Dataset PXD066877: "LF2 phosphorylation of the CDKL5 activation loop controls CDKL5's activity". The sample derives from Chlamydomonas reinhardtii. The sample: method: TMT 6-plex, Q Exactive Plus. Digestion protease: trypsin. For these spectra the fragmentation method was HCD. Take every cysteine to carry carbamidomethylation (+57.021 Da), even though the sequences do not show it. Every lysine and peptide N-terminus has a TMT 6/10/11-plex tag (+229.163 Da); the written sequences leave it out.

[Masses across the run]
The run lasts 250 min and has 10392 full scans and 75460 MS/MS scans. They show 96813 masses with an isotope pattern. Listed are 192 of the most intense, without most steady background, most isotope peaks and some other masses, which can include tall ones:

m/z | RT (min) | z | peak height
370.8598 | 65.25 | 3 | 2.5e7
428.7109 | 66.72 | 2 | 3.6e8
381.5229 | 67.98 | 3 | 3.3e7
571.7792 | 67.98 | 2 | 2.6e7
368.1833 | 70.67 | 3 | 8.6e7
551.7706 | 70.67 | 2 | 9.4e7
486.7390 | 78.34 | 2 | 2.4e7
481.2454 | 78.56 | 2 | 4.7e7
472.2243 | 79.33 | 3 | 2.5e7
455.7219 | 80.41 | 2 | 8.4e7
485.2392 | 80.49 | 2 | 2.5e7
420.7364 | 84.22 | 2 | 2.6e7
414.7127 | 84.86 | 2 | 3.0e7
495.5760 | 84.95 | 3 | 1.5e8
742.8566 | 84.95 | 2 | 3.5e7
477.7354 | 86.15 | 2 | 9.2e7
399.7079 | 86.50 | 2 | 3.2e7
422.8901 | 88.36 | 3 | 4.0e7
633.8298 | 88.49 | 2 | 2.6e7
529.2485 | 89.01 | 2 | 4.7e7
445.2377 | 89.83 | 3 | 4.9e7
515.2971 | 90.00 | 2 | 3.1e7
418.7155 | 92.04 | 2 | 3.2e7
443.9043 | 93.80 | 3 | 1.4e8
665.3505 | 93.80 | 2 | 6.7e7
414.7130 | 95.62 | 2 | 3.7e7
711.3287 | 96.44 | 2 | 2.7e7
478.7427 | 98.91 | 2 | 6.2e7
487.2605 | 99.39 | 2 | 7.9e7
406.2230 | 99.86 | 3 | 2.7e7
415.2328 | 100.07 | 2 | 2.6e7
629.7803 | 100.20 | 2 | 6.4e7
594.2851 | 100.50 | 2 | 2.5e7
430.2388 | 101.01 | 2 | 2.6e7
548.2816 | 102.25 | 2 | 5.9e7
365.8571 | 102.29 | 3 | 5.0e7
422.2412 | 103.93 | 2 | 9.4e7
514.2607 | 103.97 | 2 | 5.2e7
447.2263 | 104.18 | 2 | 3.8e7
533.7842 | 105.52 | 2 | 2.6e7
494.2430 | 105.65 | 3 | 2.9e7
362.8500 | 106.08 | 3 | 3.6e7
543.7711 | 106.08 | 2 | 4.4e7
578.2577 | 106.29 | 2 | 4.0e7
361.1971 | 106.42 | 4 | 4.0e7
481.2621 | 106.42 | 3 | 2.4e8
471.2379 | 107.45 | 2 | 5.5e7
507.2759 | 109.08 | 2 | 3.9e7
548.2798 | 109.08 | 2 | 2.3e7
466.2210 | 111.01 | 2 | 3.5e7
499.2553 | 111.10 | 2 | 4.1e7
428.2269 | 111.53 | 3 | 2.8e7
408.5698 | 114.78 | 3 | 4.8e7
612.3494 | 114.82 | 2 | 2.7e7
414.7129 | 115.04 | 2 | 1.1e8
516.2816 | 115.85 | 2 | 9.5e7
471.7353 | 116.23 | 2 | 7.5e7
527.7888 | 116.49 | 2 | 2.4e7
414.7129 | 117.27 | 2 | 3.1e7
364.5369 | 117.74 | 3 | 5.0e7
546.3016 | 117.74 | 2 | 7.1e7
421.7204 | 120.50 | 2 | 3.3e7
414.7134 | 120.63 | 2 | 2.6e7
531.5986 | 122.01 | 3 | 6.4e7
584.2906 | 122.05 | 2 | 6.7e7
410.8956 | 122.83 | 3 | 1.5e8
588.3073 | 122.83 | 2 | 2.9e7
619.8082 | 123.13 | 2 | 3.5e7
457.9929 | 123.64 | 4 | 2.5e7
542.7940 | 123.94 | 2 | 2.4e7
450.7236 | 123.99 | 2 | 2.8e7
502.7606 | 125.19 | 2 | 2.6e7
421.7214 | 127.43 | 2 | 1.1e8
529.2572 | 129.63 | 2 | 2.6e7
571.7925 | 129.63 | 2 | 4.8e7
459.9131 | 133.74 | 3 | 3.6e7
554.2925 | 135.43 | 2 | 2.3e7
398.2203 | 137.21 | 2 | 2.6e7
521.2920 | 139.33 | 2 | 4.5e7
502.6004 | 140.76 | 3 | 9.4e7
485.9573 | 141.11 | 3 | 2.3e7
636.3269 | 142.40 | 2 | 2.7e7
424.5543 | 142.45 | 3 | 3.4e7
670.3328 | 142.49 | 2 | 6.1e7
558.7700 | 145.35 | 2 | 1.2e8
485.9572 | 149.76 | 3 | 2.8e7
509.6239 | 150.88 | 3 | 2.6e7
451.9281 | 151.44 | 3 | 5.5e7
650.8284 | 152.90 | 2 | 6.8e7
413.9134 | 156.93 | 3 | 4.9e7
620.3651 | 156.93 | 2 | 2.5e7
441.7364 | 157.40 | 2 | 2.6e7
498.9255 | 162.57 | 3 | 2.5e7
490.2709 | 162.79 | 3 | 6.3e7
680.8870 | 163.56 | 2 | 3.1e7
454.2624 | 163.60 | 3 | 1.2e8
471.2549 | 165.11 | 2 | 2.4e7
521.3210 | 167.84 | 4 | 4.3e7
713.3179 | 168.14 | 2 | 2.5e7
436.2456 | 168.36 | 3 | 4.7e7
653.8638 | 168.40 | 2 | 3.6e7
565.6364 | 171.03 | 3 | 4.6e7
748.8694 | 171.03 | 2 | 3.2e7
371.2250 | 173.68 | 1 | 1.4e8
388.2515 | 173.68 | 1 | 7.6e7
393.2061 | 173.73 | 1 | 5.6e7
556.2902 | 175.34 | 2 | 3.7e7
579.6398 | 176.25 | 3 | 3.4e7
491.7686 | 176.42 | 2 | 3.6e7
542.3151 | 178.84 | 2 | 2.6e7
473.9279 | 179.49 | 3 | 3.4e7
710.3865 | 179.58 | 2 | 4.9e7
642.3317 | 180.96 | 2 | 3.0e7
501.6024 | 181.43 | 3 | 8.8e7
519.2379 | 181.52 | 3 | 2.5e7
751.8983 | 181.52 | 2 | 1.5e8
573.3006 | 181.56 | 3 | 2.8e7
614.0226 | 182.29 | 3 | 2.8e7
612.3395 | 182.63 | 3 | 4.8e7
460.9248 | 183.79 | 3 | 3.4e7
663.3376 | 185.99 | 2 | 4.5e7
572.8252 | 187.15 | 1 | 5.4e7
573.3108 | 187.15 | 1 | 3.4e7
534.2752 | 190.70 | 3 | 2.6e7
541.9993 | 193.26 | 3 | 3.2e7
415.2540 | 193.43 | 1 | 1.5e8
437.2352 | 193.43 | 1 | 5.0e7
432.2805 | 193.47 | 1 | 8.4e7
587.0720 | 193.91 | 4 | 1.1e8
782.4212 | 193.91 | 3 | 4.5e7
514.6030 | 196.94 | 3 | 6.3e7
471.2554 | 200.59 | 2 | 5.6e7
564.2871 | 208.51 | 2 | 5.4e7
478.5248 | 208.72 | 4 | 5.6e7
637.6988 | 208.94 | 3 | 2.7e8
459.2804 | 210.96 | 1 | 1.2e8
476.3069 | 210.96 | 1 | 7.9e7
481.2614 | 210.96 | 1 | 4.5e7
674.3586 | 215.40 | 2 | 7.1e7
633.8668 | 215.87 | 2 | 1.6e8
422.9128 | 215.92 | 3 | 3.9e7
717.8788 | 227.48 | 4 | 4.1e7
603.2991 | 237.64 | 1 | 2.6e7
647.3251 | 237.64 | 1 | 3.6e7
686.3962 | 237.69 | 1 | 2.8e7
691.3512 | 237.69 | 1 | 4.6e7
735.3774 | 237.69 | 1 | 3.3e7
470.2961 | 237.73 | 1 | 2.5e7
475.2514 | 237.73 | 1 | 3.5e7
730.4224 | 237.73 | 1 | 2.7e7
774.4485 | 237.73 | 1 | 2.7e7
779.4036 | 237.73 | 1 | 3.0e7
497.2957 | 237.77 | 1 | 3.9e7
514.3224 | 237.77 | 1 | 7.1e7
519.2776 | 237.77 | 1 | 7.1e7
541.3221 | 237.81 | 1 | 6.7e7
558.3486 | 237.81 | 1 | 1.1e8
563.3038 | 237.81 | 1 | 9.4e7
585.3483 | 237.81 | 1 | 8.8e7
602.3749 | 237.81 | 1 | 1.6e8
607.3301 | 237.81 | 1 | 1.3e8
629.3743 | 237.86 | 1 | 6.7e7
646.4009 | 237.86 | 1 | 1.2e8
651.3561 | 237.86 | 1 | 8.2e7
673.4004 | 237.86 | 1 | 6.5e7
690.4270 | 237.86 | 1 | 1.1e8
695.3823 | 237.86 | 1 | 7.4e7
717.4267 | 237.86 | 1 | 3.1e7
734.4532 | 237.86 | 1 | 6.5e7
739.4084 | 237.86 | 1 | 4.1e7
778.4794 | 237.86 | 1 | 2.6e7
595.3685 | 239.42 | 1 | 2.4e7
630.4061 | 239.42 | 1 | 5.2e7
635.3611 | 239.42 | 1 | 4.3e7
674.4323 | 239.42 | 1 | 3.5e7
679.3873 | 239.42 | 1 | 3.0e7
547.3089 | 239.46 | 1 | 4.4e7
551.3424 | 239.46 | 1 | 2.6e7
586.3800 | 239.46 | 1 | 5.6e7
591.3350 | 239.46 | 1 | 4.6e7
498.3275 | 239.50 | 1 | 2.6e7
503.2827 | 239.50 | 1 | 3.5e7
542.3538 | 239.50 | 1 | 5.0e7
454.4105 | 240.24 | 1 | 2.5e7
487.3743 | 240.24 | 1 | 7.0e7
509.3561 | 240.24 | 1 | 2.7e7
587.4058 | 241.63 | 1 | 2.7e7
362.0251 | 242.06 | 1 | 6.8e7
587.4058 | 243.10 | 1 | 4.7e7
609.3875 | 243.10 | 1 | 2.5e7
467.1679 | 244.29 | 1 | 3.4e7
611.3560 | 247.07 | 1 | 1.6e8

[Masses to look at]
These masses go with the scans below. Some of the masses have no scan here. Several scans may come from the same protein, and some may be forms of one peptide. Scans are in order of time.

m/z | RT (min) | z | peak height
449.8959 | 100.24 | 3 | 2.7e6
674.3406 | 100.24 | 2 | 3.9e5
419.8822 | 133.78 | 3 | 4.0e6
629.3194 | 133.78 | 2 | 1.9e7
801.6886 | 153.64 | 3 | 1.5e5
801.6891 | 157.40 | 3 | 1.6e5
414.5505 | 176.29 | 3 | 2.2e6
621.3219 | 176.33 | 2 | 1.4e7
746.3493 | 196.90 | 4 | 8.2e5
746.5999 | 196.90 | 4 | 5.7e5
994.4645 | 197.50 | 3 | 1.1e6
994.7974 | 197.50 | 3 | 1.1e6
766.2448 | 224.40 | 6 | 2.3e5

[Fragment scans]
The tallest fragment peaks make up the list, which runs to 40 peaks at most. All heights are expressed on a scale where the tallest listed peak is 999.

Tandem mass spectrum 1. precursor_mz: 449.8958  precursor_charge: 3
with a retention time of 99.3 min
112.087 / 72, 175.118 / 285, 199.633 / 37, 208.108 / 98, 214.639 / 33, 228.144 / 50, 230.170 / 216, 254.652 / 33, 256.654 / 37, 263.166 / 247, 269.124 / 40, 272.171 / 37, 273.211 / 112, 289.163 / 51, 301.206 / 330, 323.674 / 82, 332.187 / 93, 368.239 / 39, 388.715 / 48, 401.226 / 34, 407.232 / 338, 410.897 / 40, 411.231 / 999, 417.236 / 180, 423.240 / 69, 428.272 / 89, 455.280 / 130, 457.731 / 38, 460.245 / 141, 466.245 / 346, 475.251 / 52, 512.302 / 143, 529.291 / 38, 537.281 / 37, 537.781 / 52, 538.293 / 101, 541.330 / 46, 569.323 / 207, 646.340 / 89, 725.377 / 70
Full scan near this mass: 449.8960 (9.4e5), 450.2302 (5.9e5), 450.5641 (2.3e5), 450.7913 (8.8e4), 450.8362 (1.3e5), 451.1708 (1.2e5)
First choice: APGGGSS(+79.97)PPRR (90%); or APGGGS(+79.97)SPPRR (10%)
Protein: Uncharacterized protein (CHLRE_15g639100v5, A0A2K3CWR1)
Fragment ions for the first candidate:
112.087 / 72 (Imm-R-NH3), 175.118 / 285 (y1), 199.633 / 37 (n/a), 208.108 / 98 (n/a), 214.639 / 33 (y3++), 228.144 / 50 (n/a), 230.170 / 216 (intact tag), 254.652 / 33 (y4-NH3++), 256.654 / 37 (n/a), 263.166 / 247 (y4++), 269.124 / 40 (internal-PGGG), 272.171 / 37 (n/a), 273.211 / 112 (a1), 289.163 / 51 (n/a), 301.206 / 330 (b1), 323.674 / 82 (n/a), 332.187 / 93 (n/a), 368.239 / 39 (n/a), 388.715 / 48 (n/a), 401.226 / 34 (n/a), 407.232 / 338 (n/a), 410.897 / 40 (n/a), 411.231 / 999 (n/a), 417.236 / 180 (parent-H3PO4+++), 423.240 / 69 (n/a), 428.272 / 89 (y3), 455.280 / 130 (b3), 457.731 / 38 (n/a), 460.245 / 141 (n/a), 466.245 / 346 (n/a), 475.251 / 52 (y10-H3PO4++), 512.302 / 143 (b4), 529.291 / 38 (n/a), 537.281 / 37 (n/a), 537.781 / 52 (n/a), 538.293 / 101 (b10-H3PO4++), 541.330 / 46 (a5), 569.323 / 207 (b5), 646.340 / 89 (n/a), 725.377 / 70 (b7-H3PO4)

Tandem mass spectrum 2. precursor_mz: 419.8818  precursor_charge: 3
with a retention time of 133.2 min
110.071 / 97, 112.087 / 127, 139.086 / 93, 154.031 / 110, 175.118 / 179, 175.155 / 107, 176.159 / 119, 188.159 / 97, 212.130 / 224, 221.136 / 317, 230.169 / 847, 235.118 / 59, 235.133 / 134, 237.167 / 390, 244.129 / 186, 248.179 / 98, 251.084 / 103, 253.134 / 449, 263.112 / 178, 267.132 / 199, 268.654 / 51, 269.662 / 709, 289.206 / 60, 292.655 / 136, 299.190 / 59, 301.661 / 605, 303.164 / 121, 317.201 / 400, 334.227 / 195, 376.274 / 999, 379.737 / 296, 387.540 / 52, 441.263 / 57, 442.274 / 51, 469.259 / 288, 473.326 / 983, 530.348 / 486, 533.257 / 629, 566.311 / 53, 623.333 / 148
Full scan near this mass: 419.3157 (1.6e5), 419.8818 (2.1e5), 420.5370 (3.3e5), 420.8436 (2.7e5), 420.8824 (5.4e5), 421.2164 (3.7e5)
First choice: SM(+15.99)S(+79.97)PGPK (95%)
Protein: Uncharacterized protein (CHLRE_15g639100v5, A0A2K3CWR1)
Fragment ions:
110.071 / 97 (n/a), 112.087 / 127 (n/a), 139.086 / 93 (n/a), 154.031 / 110 (n/a), 175.118 / 179 (n/a), 175.155 / 107 (n/a), 176.159 / 119 (n/a), 188.159 / 97 (n/a), 212.130 / 224 (n/a), 221.136 / 317 (n/a), 230.169 / 847 (intact tag), 235.118 / 59 (n/a), 235.133 / 134 (n/a), 237.167 / 390 (y2++), 244.129 / 186 (n/a), 248.179 / 98 (n/a), 251.084 / 103 (n/a), 253.134 / 449 (n/a), 263.112 / 178 (n/a), 267.132 / 199 (n/a), 268.654 / 51 (n/a), 269.662 / 709 (n/a), 289.206 / 60 (a1), 292.655 / 136 (n/a), 299.190 / 59 (n/a), 301.661 / 605 (n/a), 303.164 / 121 (n/a), 317.201 / 400 (b1), 334.227 / 195 (n/a), 376.274 / 999 (y1), 379.737 / 296 (n/a), 387.540 / 52 (n/a), 441.263 / 57 (n/a), 442.274 / 51 (n/a), 469.259 / 288 (n/a), 473.326 / 983 (y2), 530.348 / 486 (y3), 533.257 / 629 (b3-H3PO4), 566.311 / 53 (n/a), 623.333 / 148 (n/a)

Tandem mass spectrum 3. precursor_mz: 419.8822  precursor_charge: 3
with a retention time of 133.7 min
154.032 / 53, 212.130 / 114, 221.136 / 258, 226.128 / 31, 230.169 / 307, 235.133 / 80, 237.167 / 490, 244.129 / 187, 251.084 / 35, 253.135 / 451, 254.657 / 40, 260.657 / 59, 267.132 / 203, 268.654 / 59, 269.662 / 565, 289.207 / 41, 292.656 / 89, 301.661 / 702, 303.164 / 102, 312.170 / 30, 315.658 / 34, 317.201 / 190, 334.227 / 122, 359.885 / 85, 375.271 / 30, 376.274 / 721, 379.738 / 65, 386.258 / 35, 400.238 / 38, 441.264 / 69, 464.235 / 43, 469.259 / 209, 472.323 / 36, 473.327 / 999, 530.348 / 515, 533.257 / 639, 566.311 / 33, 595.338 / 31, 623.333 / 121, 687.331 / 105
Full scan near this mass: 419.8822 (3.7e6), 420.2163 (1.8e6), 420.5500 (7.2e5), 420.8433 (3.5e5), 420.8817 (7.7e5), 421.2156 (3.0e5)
Same precursor as scan 2. The peaks in common include scan 2's b1, y1, y2, y2++ and y3.
First choice: SM(+15.99)S(+79.97)PGPK (99%)
Protein: Uncharacterized protein (CHLRE_15g639100v5, A0A2K3CWR1)
Fragment ions:
154.032 / 53 (n/a), 212.130 / 114 (n/a), 221.136 / 258 (n/a), 226.128 / 31 (n/a), 230.169 / 307 (intact tag), 235.133 / 80 (n/a), 237.167 / 490 (y2++), 244.129 / 187 (n/a), 251.084 / 35 (n/a), 253.135 / 451 (n/a), 254.657 / 40 (n/a), 260.657 / 59 (n/a), 267.132 / 203 (n/a), 268.654 / 59 (n/a), 269.662 / 565 (n/a), 289.207 / 41 (a1), 292.656 / 89 (n/a), 301.661 / 702 (n/a), 303.164 / 102 (n/a), 312.170 / 30 (n/a), 315.658 / 34 (n/a), 317.201 / 190 (b1), 334.227 / 122 (n/a), 359.885 / 85 (n/a), 375.271 / 30 (n/a), 376.274 / 721 (y1), 379.738 / 65 (n/a), 386.258 / 35 (n/a), 400.238 / 38 (b2-CH4SO), 441.264 / 69 (n/a), 464.235 / 43 (b2), 469.259 / 209 (n/a), 472.323 / 36 (n/a), 473.327 / 999 (y2), 530.348 / 515 (y3), 533.257 / 639 (b3-H3PO4), 566.311 / 33 (n/a), 595.338 / 31 (n/a), 623.333 / 121 (n/a), 687.331 / 105 (b5-H3PO4)

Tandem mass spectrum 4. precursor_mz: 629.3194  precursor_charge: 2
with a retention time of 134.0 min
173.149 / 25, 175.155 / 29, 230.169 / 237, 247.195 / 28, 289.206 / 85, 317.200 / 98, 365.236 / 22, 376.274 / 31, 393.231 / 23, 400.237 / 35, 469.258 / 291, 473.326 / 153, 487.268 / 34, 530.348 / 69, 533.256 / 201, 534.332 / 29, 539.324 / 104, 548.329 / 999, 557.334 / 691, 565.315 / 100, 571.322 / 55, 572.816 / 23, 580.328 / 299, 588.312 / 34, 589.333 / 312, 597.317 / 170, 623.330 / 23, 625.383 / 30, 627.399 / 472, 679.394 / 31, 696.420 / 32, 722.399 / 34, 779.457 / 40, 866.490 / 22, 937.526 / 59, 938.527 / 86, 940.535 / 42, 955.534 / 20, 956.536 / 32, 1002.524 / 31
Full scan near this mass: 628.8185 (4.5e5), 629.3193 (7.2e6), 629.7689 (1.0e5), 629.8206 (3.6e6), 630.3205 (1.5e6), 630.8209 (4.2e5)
The same neutral mass as scan 3, at another charge and at about the same time. Shared peaks include scan 3's b1, y1, y2 and y3.
First choice: SM(+15.99)S(+79.97)PGPK (99%)
Protein: Uncharacterized protein (CHLRE_15g639100v5, A0A2K3CWR1)
Fragment ions:
173.149 / 25 (n/a), 175.155 / 29 (n/a), 230.169 / 237 (intact tag), 247.195 / 28 (n/a), 289.206 / 85 (a1), 317.200 / 98 (b1), 365.236 / 22 (n/a), 376.274 / 31 (y1), 393.231 / 23 (n/a), 400.237 / 35 (b2-CH4SO), 469.258 / 291 (n/a), 473.326 / 153 (y2), 487.268 / 34 (n/a), 530.348 / 69 (y3), 533.256 / 201 (b3-H3PO4), 534.332 / 29 (n/a), 539.324 / 104 (n/a), 548.329 / 999 (n/a), 557.334 / 691 (n/a), 565.315 / 100 (n/a), 571.322 / 55 (n/a), 572.816 / 23 (n/a), 580.328 / 299 (parent-H3PO4++), 588.312 / 34 (n/a), 589.333 / 312 (n/a), 597.317 / 170 (parent-CH4SO++), 623.330 / 23 (n/a), 625.383 / 30 (n/a), 627.399 / 472 (y4), 679.394 / 31 (n/a), 696.420 / 32 (y5-H3PO4), 722.399 / 34 (n/a), 779.457 / 40 (n/a), 866.490 / 22 (n/a), 937.526 / 59 (n/a), 938.527 / 86 (n/a), 940.535 / 42 (n/a), 955.534 / 20 (n/a), 956.536 / 32 (n/a), 1002.524 / 31 (n/a)

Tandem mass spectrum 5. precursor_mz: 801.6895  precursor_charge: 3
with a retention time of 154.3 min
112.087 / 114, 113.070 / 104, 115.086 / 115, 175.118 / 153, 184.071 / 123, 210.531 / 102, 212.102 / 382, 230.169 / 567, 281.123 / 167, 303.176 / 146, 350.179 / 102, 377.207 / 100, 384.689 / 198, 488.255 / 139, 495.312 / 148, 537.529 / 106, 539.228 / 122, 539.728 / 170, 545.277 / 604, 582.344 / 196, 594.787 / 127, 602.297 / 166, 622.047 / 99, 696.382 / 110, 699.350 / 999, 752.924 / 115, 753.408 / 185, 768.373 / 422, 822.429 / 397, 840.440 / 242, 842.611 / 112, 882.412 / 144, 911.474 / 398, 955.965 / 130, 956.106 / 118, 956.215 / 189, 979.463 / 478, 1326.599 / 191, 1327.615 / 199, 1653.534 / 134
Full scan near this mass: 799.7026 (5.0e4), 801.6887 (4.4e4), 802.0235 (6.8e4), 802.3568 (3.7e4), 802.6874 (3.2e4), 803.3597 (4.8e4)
First choice: PPASGGGSAAGGDDPNS(+79.97)PGGGAGGAR (99%)
Protein: Uncharacterized protein (CHLRE_15g639100v5, A0A2K3CWR1)
Fragment ions:
112.087 / 114 (Imm-R-NH3), 113.070 / 104 (n/a), 115.086 / 115 (n/a), 175.118 / 153 (y1), 184.071 / 123 (n/a), 210.531 / 102 (n/a), 212.102 / 382 (internal-PN), 230.169 / 567 (intact tag), 281.123 / 167 (n/a), 303.176 / 146 (y3), 350.179 / 102 (y9++), 377.207 / 100 (n/a), 384.689 / 198 (y10-H3PO4++), 488.255 / 139 (y6), 495.312 / 148 (b3), 537.529 / 106 (n/a), 539.228 / 122 (y12++), 539.728 / 170 (n/a), 545.277 / 604 (y7), 582.344 / 196 (b4), 594.787 / 127 (n/a), 602.297 / 166 (y8), 622.047 / 99 (n/a), 696.382 / 110 (b6), 699.350 / 999 (y9), 752.924 / 115 (n/a), 753.408 / 185 (b7), 768.373 / 422 (y10-H3PO4), 822.429 / 397 (b8-H2O), 840.440 / 242 (b8), 842.611 / 112 (n/a), 882.412 / 144 (y11-H3PO4), 911.474 / 398 (b9), 955.965 / 130 (n/a), 956.106 / 118 (n/a), 956.215 / 189 (n/a), 979.463 / 478 (y12-H3PO4), 1326.599 / 191 (b14), 1327.615 / 199 (n/a), 1653.534 / 134 (n/a)

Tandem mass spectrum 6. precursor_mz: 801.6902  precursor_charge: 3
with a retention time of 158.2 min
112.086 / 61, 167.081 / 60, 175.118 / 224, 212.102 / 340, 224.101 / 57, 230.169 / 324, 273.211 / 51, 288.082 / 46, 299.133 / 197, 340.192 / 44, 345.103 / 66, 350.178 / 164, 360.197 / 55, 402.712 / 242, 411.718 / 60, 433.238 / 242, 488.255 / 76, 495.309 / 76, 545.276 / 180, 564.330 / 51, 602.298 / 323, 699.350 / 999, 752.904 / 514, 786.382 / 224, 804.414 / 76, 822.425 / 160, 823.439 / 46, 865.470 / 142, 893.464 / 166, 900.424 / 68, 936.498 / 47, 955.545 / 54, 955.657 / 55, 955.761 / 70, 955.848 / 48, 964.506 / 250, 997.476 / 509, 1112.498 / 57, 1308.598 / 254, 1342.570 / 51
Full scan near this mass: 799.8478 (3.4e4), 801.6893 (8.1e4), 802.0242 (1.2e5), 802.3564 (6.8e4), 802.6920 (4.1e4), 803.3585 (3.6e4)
The same precursor as scan 5, but 4 min later. A modification may sit on another residue here, which would move the fragments between the two sites. Recurring here: that scan's b3, y1, y6, y7, y8, y9 and y9++.
First choice: PPAS(+79.97)GGGSAAGGDDPNSPGGGAGGAR (75%); or PPASGGGS(+79.97)AAGGDDPNSPGGGAGGAR (20%)
Protein: Uncharacterized protein (CHLRE_15g639100v5, A0A2K3CWR1)
Fragment ions for the first candidate:
112.086 / 61 (Imm-R-NH3), 167.081 / 60 (n/a), 175.118 / 224 (y1), 212.102 / 340 (internal-PN), 224.101 / 57 (n/a), 230.169 / 324 (intact tag), 273.211 / 51 (n/a), 288.082 / 46 (internal-GDD), 299.133 / 197 (internal-PNS), 340.192 / 44 (n/a), 345.103 / 66 (internal-GGDD), 350.178 / 164 (y9++), 360.197 / 55 (y4), 402.712 / 242 (n/a), 411.718 / 60 (n/a), 433.238 / 242 (n/a), 488.255 / 76 (y6), 495.309 / 76 (b3), 545.276 / 180 (y7), 564.330 / 51 (b4-H3PO4), 602.298 / 323 (y8), 699.350 / 999 (y9), 752.904 / 514 (n/a), 786.382 / 224 (y10), 804.414 / 76 (n/a), 822.425 / 160 (b8-H3PO4), 823.439 / 46 (n/a), 865.470 / 142 (n/a), 893.464 / 166 (b9-H3PO4), 900.424 / 68 (y11), 936.498 / 47 (n/a), 955.545 / 54 (n/a), 955.657 / 55 (n/a), 955.761 / 70 (n/a), 955.848 / 48 (n/a), 964.506 / 250 (b10-H3PO4), 997.476 / 509 (y12), 1112.498 / 57 (y13), 1308.598 / 254 (b14-H3PO4), 1342.570 / 51 (n/a)

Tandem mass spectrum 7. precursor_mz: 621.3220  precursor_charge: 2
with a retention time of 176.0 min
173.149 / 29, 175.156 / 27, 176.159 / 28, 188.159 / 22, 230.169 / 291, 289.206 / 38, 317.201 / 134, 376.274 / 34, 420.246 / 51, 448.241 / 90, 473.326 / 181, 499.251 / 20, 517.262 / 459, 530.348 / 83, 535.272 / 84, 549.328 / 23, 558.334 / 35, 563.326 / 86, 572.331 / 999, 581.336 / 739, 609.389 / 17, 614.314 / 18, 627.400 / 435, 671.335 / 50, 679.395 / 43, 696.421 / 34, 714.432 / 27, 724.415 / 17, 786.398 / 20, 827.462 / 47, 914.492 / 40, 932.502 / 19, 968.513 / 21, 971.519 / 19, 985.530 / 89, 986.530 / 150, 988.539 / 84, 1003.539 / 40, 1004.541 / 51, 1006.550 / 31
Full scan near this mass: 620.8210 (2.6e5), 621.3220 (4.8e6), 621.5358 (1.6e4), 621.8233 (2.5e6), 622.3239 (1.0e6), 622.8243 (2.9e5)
Against scan 2, this peptide measures about 15.99 Da lighter. Recurring here: that scan's b1, y1, y2 and y3.
First choice: SMS(+79.97)PGPK (99%)
Protein: Uncharacterized protein (CHLRE_15g639100v5, A0A2K3CWR1)
Fragment ions:
173.149 / 29 (n/a), 175.156 / 27 (n/a), 176.159 / 28 (n/a), 188.159 / 22 (n/a), 230.169 / 291 (intact tag), 289.206 / 38 (a1), 317.201 / 134 (b1), 376.274 / 34 (y1), 420.246 / 51 (a2), 448.241 / 90 (b2), 473.326 / 181 (y2), 499.251 / 20 (n/a), 517.262 / 459 (b3-H3PO4), 530.348 / 83 (y3), 535.272 / 84 (n/a), 549.328 / 23 (n/a), 558.334 / 35 (n/a), 563.326 / 86 (n/a), 572.331 / 999 (parent-H3PO4++), 581.336 / 739 (n/a), 609.389 / 17 (y4-H2O), 614.314 / 18 (b4-H3PO4), 627.400 / 435 (y4), 671.335 / 50 (b5-H3PO4), 679.395 / 43 (n/a), 696.421 / 34 (y5-H3PO4), 714.432 / 27 (n/a), 724.415 / 17 (n/a), 786.398 / 20 (n/a), 827.462 / 47 (y6-H3PO4), 914.492 / 40 (n/a), 932.502 / 19 (n/a), 968.513 / 21 (n/a), 971.519 / 19 (n/a), 985.530 / 89 (n/a), 986.530 / 150 (n/a), 988.539 / 84 (n/a), 1003.539 / 40 (n/a), 1004.541 / 51 (n/a), 1006.550 / 31 (n/a)

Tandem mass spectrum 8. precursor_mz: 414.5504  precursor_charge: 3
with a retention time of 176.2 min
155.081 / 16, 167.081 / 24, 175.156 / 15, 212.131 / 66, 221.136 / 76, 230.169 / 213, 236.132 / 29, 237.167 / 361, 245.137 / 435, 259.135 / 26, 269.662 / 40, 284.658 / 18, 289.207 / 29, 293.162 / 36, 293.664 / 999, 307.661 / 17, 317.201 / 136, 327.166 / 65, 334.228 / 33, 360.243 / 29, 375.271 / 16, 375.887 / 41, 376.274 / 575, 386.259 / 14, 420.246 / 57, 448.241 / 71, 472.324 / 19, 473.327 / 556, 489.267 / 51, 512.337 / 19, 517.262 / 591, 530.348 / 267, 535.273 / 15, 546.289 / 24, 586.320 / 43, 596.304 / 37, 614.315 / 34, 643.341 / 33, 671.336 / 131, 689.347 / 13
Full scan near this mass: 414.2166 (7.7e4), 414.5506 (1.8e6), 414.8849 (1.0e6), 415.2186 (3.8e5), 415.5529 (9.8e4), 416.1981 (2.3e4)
Same neutral mass as scan 7, in a different charge state and at about the same time. The peaks in common include that scan's b1, b2, y1, y2 and y3.
First choice: SMS(+79.97)PGPK (99%)
Protein: Uncharacterized protein (CHLRE_15g639100v5, A0A2K3CWR1)
Fragment ions:
155.081 / 16 (internal-PG), 167.081 / 24 (n/a), 175.156 / 15 (n/a), 212.131 / 66 (n/a), 221.136 / 76 (n/a), 230.169 / 213 (intact tag), 236.132 / 29 (n/a), 237.167 / 361 (y2++), 245.137 / 435 (n/a), 259.135 / 26 (n/a), 269.662 / 40 (n/a), 284.658 / 18 (n/a), 289.207 / 29 (a1), 293.162 / 36 (n/a), 293.664 / 999 (n/a), 307.661 / 17 (n/a), 317.201 / 136 (b1), 327.166 / 65 (n/a), 334.228 / 33 (n/a), 360.243 / 29 (n/a), 375.271 / 16 (n/a), 375.887 / 41 (n/a), 376.274 / 575 (y1), 386.259 / 14 (n/a), 420.246 / 57 (a2), 448.241 / 71 (b2), 472.324 / 19 (n/a), 473.327 / 556 (y2), 489.267 / 51 (n/a), 512.337 / 19 (y3-H2O), 517.262 / 591 (b3-H3PO4), 530.348 / 267 (y3), 535.273 / 15 (n/a), 546.289 / 24 (n/a), 586.320 / 43 (n/a), 596.304 / 37 (n/a), 614.315 / 34 (b4-H3PO4), 643.341 / 33 (n/a), 671.336 / 131 (b5-H3PO4), 689.347 / 13 (n/a)

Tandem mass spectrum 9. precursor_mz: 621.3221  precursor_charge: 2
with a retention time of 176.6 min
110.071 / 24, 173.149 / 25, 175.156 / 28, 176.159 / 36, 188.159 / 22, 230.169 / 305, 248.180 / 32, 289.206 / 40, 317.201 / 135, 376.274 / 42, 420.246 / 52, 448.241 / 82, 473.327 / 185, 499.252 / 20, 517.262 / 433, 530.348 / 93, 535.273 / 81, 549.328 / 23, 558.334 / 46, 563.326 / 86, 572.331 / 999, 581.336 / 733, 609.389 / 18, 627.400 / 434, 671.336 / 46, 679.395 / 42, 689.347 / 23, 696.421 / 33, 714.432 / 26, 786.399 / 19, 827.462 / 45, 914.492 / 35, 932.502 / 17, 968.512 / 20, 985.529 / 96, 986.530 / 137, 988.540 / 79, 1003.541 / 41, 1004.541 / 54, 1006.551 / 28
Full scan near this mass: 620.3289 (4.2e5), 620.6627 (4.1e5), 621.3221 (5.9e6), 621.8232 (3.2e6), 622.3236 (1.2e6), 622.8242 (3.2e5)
The same precursor as scan 7. Recurring here: that scan's b1, b2, y1, y2, y3 and y4.
First choice: SMS(+79.97)PGPK (99%)
Protein: Uncharacterized protein (CHLRE_15g639100v5, A0A2K3CWR1)
Fragment ions:
110.071 / 24 (n/a), 173.149 / 25 (n/a), 175.156 / 28 (n/a), 176.159 / 36 (n/a), 188.159 / 22 (n/a), 230.169 / 305 (intact tag), 248.180 / 32 (n/a), 289.206 / 40 (a1), 317.201 / 135 (b1), 376.274 / 42 (y1), 420.246 / 52 (a2), 448.241 / 82 (b2), 473.327 / 185 (y2), 499.252 / 20 (n/a), 517.262 / 433 (b3-H3PO4), 530.348 / 93 (y3), 535.273 / 81 (n/a), 549.328 / 23 (n/a), 558.334 / 46 (n/a), 563.326 / 86 (n/a), 572.331 / 999 (parent-H3PO4++), 581.336 / 733 (n/a), 609.389 / 18 (y4-H2O), 627.400 / 434 (y4), 671.336 / 46 (b5-H3PO4), 679.395 / 42 (n/a), 689.347 / 23 (n/a), 696.421 / 33 (y5-H3PO4), 714.432 / 26 (n/a), 786.399 / 19 (n/a), 827.462 / 45 (y6-H3PO4), 914.492 / 35 (n/a), 932.502 / 17 (n/a), 968.512 / 20 (n/a), 985.529 / 96 (n/a), 986.530 / 137 (n/a), 988.540 / 79 (n/a), 1003.541 / 41 (n/a), 1004.541 / 54 (n/a), 1006.551 / 28 (n/a)

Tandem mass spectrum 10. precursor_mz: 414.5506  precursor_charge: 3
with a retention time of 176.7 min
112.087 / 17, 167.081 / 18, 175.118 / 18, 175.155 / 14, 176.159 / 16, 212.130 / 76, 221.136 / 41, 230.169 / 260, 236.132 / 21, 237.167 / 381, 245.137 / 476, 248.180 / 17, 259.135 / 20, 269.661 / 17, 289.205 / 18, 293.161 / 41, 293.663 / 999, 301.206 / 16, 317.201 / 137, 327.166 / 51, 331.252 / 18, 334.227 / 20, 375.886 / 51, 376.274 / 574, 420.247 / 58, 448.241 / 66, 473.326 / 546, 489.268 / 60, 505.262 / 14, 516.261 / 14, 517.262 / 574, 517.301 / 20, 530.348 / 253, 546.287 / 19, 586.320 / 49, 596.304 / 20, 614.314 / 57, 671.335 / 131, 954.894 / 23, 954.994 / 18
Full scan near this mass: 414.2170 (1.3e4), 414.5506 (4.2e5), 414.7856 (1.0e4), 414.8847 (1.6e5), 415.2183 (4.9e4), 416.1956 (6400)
The same neutral mass as scan 9, in a different charge state and at about the same time. Shared peaks include that scan's b1, b2, y1, y2 and y3.
First choice: SMS(+79.97)PGPK (99%)
Protein: Uncharacterized protein (CHLRE_15g639100v5, A0A2K3CWR1)
Fragment ions:
112.087 / 17 (n/a), 167.081 / 18 (n/a), 175.118 / 18 (n/a), 175.155 / 14 (n/a), 176.159 / 16 (n/a), 212.130 / 76 (n/a), 221.136 / 41 (n/a), 230.169 / 260 (intact tag), 236.132 / 21 (n/a), 237.167 / 381 (y2++), 245.137 / 476 (n/a), 248.180 / 17 (n/a), 259.135 / 20 (n/a), 269.661 / 17 (n/a), 289.205 / 18 (a1), 293.161 / 41 (n/a), 293.663 / 999 (n/a), 301.206 / 16 (n/a), 317.201 / 137 (b1), 327.166 / 51 (n/a), 331.252 / 18 (n/a), 334.227 / 20 (n/a), 375.886 / 51 (n/a), 376.274 / 574 (y1), 420.247 / 58 (a2), 448.241 / 66 (b2), 473.326 / 546 (y2), 489.268 / 60 (n/a), 505.262 / 14 (n/a), 516.261 / 14 (n/a), 517.262 / 574 (b3-H3PO4), 517.301 / 20 (n/a), 530.348 / 253 (y3), 546.287 / 19 (n/a), 586.320 / 49 (n/a), 596.304 / 20 (n/a), 614.314 / 57 (b4-H3PO4), 671.335 / 131 (b5-H3PO4), 954.894 / 23 (n/a), 954.994 / 18 (n/a)

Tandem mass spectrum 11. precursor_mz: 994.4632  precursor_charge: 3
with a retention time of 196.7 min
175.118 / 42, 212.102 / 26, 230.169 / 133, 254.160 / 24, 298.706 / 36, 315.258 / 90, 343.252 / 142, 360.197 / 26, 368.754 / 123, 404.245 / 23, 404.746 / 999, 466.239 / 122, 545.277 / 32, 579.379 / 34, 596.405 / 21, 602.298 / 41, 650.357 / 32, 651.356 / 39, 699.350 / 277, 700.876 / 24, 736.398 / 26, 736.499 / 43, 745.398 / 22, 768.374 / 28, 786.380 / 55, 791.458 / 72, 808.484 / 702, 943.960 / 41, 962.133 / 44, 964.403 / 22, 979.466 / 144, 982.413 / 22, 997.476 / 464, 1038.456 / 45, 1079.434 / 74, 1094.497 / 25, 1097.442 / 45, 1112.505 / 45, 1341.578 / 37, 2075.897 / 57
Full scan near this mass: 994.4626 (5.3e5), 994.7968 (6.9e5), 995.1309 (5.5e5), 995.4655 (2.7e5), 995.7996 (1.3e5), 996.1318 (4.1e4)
Compared with scan 5, this peptide measures about 578.32 Da heavier. Recurring here: scan 5's y1, y7, y8 and y9.
First choice: IPRPDPPASGGGS(+79.97)AAGGDDPNSPGGGAGGAR (50%); or IPRPDPPAS(+79.97)GGGSAAGGDDPNSPGGGAGGAR (35%)
Protein: Uncharacterized protein (CHLRE_15g639100v5, A0A2K3CWR1)
Fragment ions for the first candidate:
175.118 / 42 (y1), 212.102 / 26 (internal-PN), 230.169 / 133 (intact tag), 254.160 / 24 (internal-PR), 298.706 / 36 (b3++), 315.258 / 90 (a1), 343.252 / 142 (b1), 360.197 / 26 (y4), 368.754 / 123 (n/a), 404.245 / 23 (n/a), 404.746 / 999 (b5++), 466.239 / 122 (internal-PRPD), 545.277 / 32 (y7), 579.379 / 34 (b3-NH3), 596.405 / 21 (b3), 602.298 / 41 (y8), 650.357 / 32 (n/a), 651.356 / 39 (n/a), 699.350 / 277 (y9), 700.876 / 24 (b13-H3PO4++), 736.398 / 26 (b14-H3PO4++), 736.499 / 43 (n/a), 745.398 / 22 (n/a), 768.374 / 28 (y10-H2O), 786.380 / 55 (y10), 791.458 / 72 (b5-NH3), 808.484 / 702 (b5), 943.960 / 41 (b19-H3PO4++), 962.133 / 44 (n/a), 964.403 / 22 (n/a), 979.466 / 144 (y12-H2O), 982.413 / 22 (n/a), 997.476 / 464 (y12), 1038.456 / 45 (y26-H3PO4++), 1079.434 / 74 (n/a), 1094.497 / 25 (y13-H2O), 1097.442 / 45 (n/a), 1112.505 / 45 (y13), 1341.578 / 37 (y16), 2075.897 / 57 (y26-H3PO4)

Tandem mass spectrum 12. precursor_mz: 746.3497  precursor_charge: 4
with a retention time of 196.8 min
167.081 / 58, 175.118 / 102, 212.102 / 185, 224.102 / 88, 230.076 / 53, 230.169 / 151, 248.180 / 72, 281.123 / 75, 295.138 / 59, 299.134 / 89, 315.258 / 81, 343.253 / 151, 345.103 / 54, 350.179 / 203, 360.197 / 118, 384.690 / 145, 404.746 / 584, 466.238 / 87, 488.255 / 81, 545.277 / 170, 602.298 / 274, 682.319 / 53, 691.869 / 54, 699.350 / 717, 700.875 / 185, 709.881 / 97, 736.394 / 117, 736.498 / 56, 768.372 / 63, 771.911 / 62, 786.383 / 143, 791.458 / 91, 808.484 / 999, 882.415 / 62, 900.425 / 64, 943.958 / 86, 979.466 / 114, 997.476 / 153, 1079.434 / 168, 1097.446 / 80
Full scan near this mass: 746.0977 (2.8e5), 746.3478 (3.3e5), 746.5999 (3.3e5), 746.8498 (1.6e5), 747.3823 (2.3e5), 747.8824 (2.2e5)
First choice: IPRPDPPASGGGS(+79.97)AAGGDDPNSPGGGAGGAR via the M+1 peak (45%); or IPRPDPPAS(+79.97)GGGSAAGGDDPNSPGGGAGGAR via the M+1 peak (40%)
Protein: Uncharacterized protein (CHLRE_15g639100v5, A0A2K3CWR1)
Fragment ions for the first candidate:
167.081 / 58 (n/a), 175.118 / 102 (y1), 212.102 / 185 (internal-PN), 224.102 / 88 (n/a), 230.076 / 53 (internal-GGD), 230.169 / 151 (intact tag), 248.180 / 72 (n/a), 281.123 / 75 (internal-PNS-H2O), 295.138 / 59 (n/a), 299.134 / 89 (internal-PNS), 315.258 / 81 (a1), 343.253 / 151 (b1), 345.103 / 54 (internal-GGDD), 350.179 / 203 (y9++), 360.197 / 118 (y4), 384.690 / 145 (y10-H2O++), 404.746 / 584 (b5++), 466.238 / 87 (internal-PRPD), 488.255 / 81 (y6), 545.277 / 170 (y7), 602.298 / 274 (y8), 682.319 / 53 (y9-NH3), 691.869 / 54 (n/a), 699.350 / 717 (y9), 700.875 / 185 (b13-H3PO4++), 709.881 / 97 (n/a), 736.394 / 117 (b14-H3PO4++), 736.498 / 56 (n/a), 768.372 / 63 (y10-H2O), 771.911 / 62 (b15-H3PO4++), 786.383 / 143 (y10), 791.458 / 91 (b5-NH3), 808.484 / 999 (b5), 882.415 / 62 (y11-H2O), 900.425 / 64 (y11), 943.958 / 86 (b19-H3PO4++), 979.466 / 114 (y12-H2O), 997.476 / 153 (y12), 1079.434 / 168 (n/a), 1097.446 / 80 (n/a)

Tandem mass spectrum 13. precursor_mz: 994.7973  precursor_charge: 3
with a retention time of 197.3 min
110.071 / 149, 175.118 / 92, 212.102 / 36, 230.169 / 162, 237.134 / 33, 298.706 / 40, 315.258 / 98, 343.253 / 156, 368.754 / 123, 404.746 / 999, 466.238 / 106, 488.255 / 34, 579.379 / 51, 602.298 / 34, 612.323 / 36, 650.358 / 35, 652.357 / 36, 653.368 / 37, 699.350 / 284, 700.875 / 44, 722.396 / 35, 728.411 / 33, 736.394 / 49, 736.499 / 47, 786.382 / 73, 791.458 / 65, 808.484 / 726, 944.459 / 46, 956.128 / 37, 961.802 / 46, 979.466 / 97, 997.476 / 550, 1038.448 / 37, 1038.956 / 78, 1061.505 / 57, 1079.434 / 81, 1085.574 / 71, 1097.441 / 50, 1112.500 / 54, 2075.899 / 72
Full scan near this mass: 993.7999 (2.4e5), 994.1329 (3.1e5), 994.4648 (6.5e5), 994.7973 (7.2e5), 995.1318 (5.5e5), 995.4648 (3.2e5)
First choice: IPRPDPPASGGGS(+79.97)AAGGDDPNSPGGGAGGAR via the M+1 peak (50%); or IPRPDPPAS(+79.97)GGGSAAGGDDPNSPGGGAGGAR via the M+1 peak (40%)
Protein: Uncharacterized protein (CHLRE_15g639100v5, A0A2K3CWR1)
Fragment ions for the first candidate:
110.071 / 149 (n/a), 175.118 / 92 (y1), 212.102 / 36 (internal-PN), 230.169 / 162 (intact tag), 237.134 / 33 (n/a), 298.706 / 40 (b3++), 315.258 / 98 (a1), 343.253 / 156 (b1), 368.754 / 123 (n/a), 404.746 / 999 (b5++), 466.238 / 106 (internal-PRPD), 488.255 / 34 (y6), 579.379 / 51 (b3-NH3), 602.298 / 34 (y8), 612.323 / 36 (n/a), 650.358 / 35 (n/a), 652.357 / 36 (n/a), 653.368 / 37 (n/a), 699.350 / 284 (y9), 700.875 / 44 (b13-H3PO4++), 722.396 / 35 (n/a), 728.411 / 33 (n/a), 736.394 / 49 (b14-H3PO4++), 736.499 / 47 (n/a), 786.382 / 73 (y10), 791.458 / 65 (b5-NH3), 808.484 / 726 (b5), 944.459 / 46 (n/a), 956.128 / 37 (n/a), 961.802 / 46 (parent-H3PO4+++), 979.466 / 97 (y12-H2O), 997.476 / 550 (y12), 1038.448 / 37 (y26-H3PO4++), 1038.956 / 78 (y26-H3PO4++ iso1), 1061.505 / 57 (n/a), 1079.434 / 81 (n/a), 1085.574 / 71 (n/a), 1097.441 / 50 (n/a), 1112.500 / 54 (y13), 2075.899 / 72 (y26-H3PO4)

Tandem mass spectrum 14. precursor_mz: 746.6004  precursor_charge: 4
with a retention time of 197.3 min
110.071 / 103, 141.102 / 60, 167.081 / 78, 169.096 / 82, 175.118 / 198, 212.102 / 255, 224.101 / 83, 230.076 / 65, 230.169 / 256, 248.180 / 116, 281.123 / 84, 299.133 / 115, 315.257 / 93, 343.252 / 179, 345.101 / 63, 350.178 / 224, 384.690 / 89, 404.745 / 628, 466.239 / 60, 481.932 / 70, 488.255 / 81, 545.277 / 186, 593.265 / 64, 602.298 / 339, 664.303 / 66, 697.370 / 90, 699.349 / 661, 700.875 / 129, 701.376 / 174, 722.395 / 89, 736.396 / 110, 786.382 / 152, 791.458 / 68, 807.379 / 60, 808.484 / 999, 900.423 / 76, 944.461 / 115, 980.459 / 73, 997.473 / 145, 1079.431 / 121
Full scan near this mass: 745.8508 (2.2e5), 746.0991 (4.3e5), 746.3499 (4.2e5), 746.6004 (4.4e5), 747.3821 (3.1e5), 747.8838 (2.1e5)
First choice: IPRPDPPASGGGS(+79.97)AAGGDDPNSPGGGAGGAR via the M+2 peak (45%); or IPRPDPPAS(+79.97)GGGSAAGGDDPNSPGGGAGGAR via the M+2 peak (40%)
Protein: Uncharacterized protein (CHLRE_15g639100v5, A0A2K3CWR1)
Fragment ions for the first candidate:
110.071 / 103 (n/a), 141.102 / 60 (internal-PA-CO), 167.081 / 78 (n/a), 169.096 / 82 (internal-PA), 175.118 / 198 (y1), 212.102 / 255 (internal-PN), 224.101 / 83 (n/a), 230.076 / 65 (internal-GGD), 230.169 / 256 (intact tag), 248.180 / 116 (n/a), 281.123 / 84 (internal-PNS-H2O), 299.133 / 115 (internal-PNS), 315.257 / 93 (a1), 343.252 / 179 (b1), 345.101 / 63 (internal-GGDD), 350.178 / 224 (y9++), 384.690 / 89 (y10-H2O++), 404.745 / 628 (b5++), 466.239 / 60 (internal-PRPD), 481.932 / 70 (n/a), 488.255 / 81 (y6), 545.277 / 186 (y7), 593.265 / 64 (n/a), 602.298 / 339 (y8), 664.303 / 66 (n/a), 697.370 / 90 (n/a), 699.349 / 661 (y9), 700.875 / 129 (b13-H3PO4++), 701.376 / 174 (b13-H3PO4++ iso1), 722.395 / 89 (n/a), 736.396 / 110 (b14-H3PO4++), 786.382 / 152 (y10), 791.458 / 68 (b5-NH3), 807.379 / 60 (n/a), 808.484 / 999 (b5), 900.423 / 76 (y11), 944.461 / 115 (n/a), 980.459 / 73 (n/a), 997.473 / 145 (y12), 1079.431 / 121 (n/a)

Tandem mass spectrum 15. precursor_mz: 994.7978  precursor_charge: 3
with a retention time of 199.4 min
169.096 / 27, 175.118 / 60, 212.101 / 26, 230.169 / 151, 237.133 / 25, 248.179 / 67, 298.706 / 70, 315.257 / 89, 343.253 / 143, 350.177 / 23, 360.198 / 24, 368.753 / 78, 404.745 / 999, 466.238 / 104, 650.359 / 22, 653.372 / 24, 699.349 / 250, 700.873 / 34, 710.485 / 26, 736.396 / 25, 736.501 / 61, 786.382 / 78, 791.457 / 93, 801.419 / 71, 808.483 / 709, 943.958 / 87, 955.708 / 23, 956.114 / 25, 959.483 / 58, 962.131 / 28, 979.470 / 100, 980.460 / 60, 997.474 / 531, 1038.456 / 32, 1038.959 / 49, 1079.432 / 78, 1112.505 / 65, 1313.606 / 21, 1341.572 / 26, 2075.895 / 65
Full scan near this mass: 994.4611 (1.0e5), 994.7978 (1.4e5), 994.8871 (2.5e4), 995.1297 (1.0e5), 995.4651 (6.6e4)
First choice: IPRPDPPASGGGS(+79.97)AAGGDDPNSPGGGAGGAR via the M+1 peak (50%); or IPRPDPPAS(+79.97)GGGSAAGGDDPNSPGGGAGGAR via the M+1 peak (35%)
Protein: Uncharacterized protein (CHLRE_15g639100v5, A0A2K3CWR1)
Fragment ions for the first candidate:
169.096 / 27 (internal-PA), 175.118 / 60 (y1), 212.101 / 26 (internal-PN), 230.169 / 151 (intact tag), 237.133 / 25 (n/a), 248.179 / 67 (n/a), 298.706 / 70 (b3++), 315.257 / 89 (a1), 343.253 / 143 (b1), 350.177 / 23 (y9++), 360.198 / 24 (y4), 368.753 / 78 (n/a), 404.745 / 999 (b5++), 466.238 / 104 (internal-PRPD), 650.359 / 22 (n/a), 653.372 / 24 (n/a), 699.349 / 250 (y9), 700.873 / 34 (b13-H3PO4++), 710.485 / 26 (n/a), 736.396 / 25 (b14-H3PO4++), 736.501 / 61 (n/a), 786.382 / 78 (y10), 791.457 / 93 (b5-NH3), 801.419 / 71 (n/a), 808.483 / 709 (b5), 943.958 / 87 (b19-H3PO4++), 955.708 / 23 (n/a), 956.114 / 25 (n/a), 959.483 / 58 (n/a), 962.131 / 28 (n/a), 979.470 / 100 (y12-H2O), 980.460 / 60 (n/a), 997.474 / 531 (y12), 1038.456 / 32 (y26-H3PO4++), 1038.959 / 49 (y26-H3PO4++ iso1), 1079.432 / 78 (n/a), 1112.505 / 65 (y13), 1313.606 / 21 (n/a), 1341.572 / 26 (y16), 2075.895 / 65 (y26-H3PO4)

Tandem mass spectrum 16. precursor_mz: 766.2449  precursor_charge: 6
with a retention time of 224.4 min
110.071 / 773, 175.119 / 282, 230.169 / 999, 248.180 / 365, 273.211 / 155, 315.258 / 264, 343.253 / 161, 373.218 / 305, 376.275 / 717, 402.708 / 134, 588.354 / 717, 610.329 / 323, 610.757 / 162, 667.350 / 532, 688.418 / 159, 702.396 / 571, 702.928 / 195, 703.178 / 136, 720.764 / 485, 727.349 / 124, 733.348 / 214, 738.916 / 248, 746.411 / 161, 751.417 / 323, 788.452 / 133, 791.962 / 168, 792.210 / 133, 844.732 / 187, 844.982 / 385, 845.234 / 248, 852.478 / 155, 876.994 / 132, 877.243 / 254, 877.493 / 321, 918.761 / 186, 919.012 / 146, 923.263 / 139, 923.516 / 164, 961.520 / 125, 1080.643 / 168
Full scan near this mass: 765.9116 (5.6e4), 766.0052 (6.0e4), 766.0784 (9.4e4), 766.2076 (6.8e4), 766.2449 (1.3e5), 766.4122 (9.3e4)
First choice: LVRPHQIMSGQVQVKPPPKPEEPDEPSHGPAS(+79.97)PTR via the M+2 peak (85%)
Protein: Uncharacterized protein (CHLRE_15g639100v5, A0A2K3CWR1)
Fragment ions:
110.071 / 773 (Imm-H), 175.119 / 282 (y1), 230.169 / 999 (intact tag), 248.180 / 365 (n/a), 273.211 / 155 (n/a), 315.258 / 264 (a1), 343.253 / 161 (b1), 373.218 / 305 (y3), 376.275 / 717 (n/a), 402.708 / 134 (y8-H3PO4++), 588.354 / 717 (n/a), 610.329 / 323 (y6-H3PO4), 610.757 / 162 (n/a), 667.350 / 532 (y7-H3PO4), 688.418 / 159 (n/a), 702.396 / 571 (n/a), 702.928 / 195 (n/a), 703.178 / 136 (n/a), 720.764 / 485 (b15+++), 727.349 / 124 (n/a), 733.348 / 214 (n/a), 738.916 / 248 (b11++), 746.411 / 161 (n/a), 751.417 / 323 (n/a), 788.452 / 133 (b12++), 791.962 / 168 (n/a), 792.210 / 133 (n/a), 844.732 / 187 (n/a), 844.982 / 385 (n/a), 845.234 / 248 (n/a), 852.478 / 155 (b13++), 876.994 / 132 (n/a), 877.243 / 254 (n/a), 877.493 / 321 (n/a), 918.761 / 186 (n/a), 919.012 / 146 (n/a), 923.263 / 139 (n/a), 923.516 / 164 (n/a), 961.520 / 125 (n/a), 1080.643 / 168 (b15++)

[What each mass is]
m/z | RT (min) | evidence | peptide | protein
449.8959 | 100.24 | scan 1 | APGGGSS(+79.97)PPRR (site uncertain) | Uncharacterized protein (A0A2K3CWR1)
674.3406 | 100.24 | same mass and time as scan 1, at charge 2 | APGGGSS(+79.97)PPRR (site uncertain) | Uncharacterized protein (A0A2K3CWR1)
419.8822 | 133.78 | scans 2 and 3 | SM(+15.99)S(+79.97)PGPK | Uncharacterized protein (A0A2K3CWR1)
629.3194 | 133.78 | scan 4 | SM(+15.99)S(+79.97)PGPK | Uncharacterized protein (A0A2K3CWR1)
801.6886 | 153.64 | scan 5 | PPASGGGSAAGGDDPNS(+79.97)PGGGAGGAR | Uncharacterized protein (A0A2K3CWR1)
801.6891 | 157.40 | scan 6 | PPAS(+79.97)GGGSAAGGDDPNSPGGGAGGAR (site uncertain) | Uncharacterized protein (A0A2K3CWR1)
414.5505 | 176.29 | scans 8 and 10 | SMS(+79.97)PGPK | Uncharacterized protein (A0A2K3CWR1)
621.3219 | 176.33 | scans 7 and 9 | SMS(+79.97)PGPK | Uncharacterized protein (A0A2K3CWR1)
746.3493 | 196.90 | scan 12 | IPRPDPPASGGGS(+79.97)AAGGDDPNSPGGGAGGAR via the M+1 peak (site uncertain) | Uncharacterized protein (A0A2K3CWR1)
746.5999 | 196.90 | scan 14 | IPRPDPPASGGGS(+79.97)AAGGDDPNSPGGGAGGAR via the M+2 peak (site uncertain) | Uncharacterized protein (A0A2K3CWR1)
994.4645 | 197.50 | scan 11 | IPRPDPPASGGGS(+79.97)AAGGDDPNSPGGGAGGAR (site uncertain) | Uncharacterized protein (A0A2K3CWR1)
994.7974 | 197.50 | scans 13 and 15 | IPRPDPPASGGGS(+79.97)AAGGDDPNSPGGGAGGAR via the M+1 peak (site uncertain) | Uncharacterized protein (A0A2K3CWR1)
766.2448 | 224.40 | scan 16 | LVRPHQIMSGQVQVKPPPKPEEPDEPSHGPAS(+79.97)PTR via the M+2 peak | Uncharacterized protein (A0A2K3CWR1)

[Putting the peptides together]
- Scans 1, 2, 3, 4, 5, 6, 7, 8, 9, 10, 11, 12, 13, 14, 15 and 16: 5 peptides of Uncharacterized protein (CHLRE_15g639100v5, A0A2K3CWR1). These scans cover residues 295-332, 483-517 and 525-535 of its 1070 residues.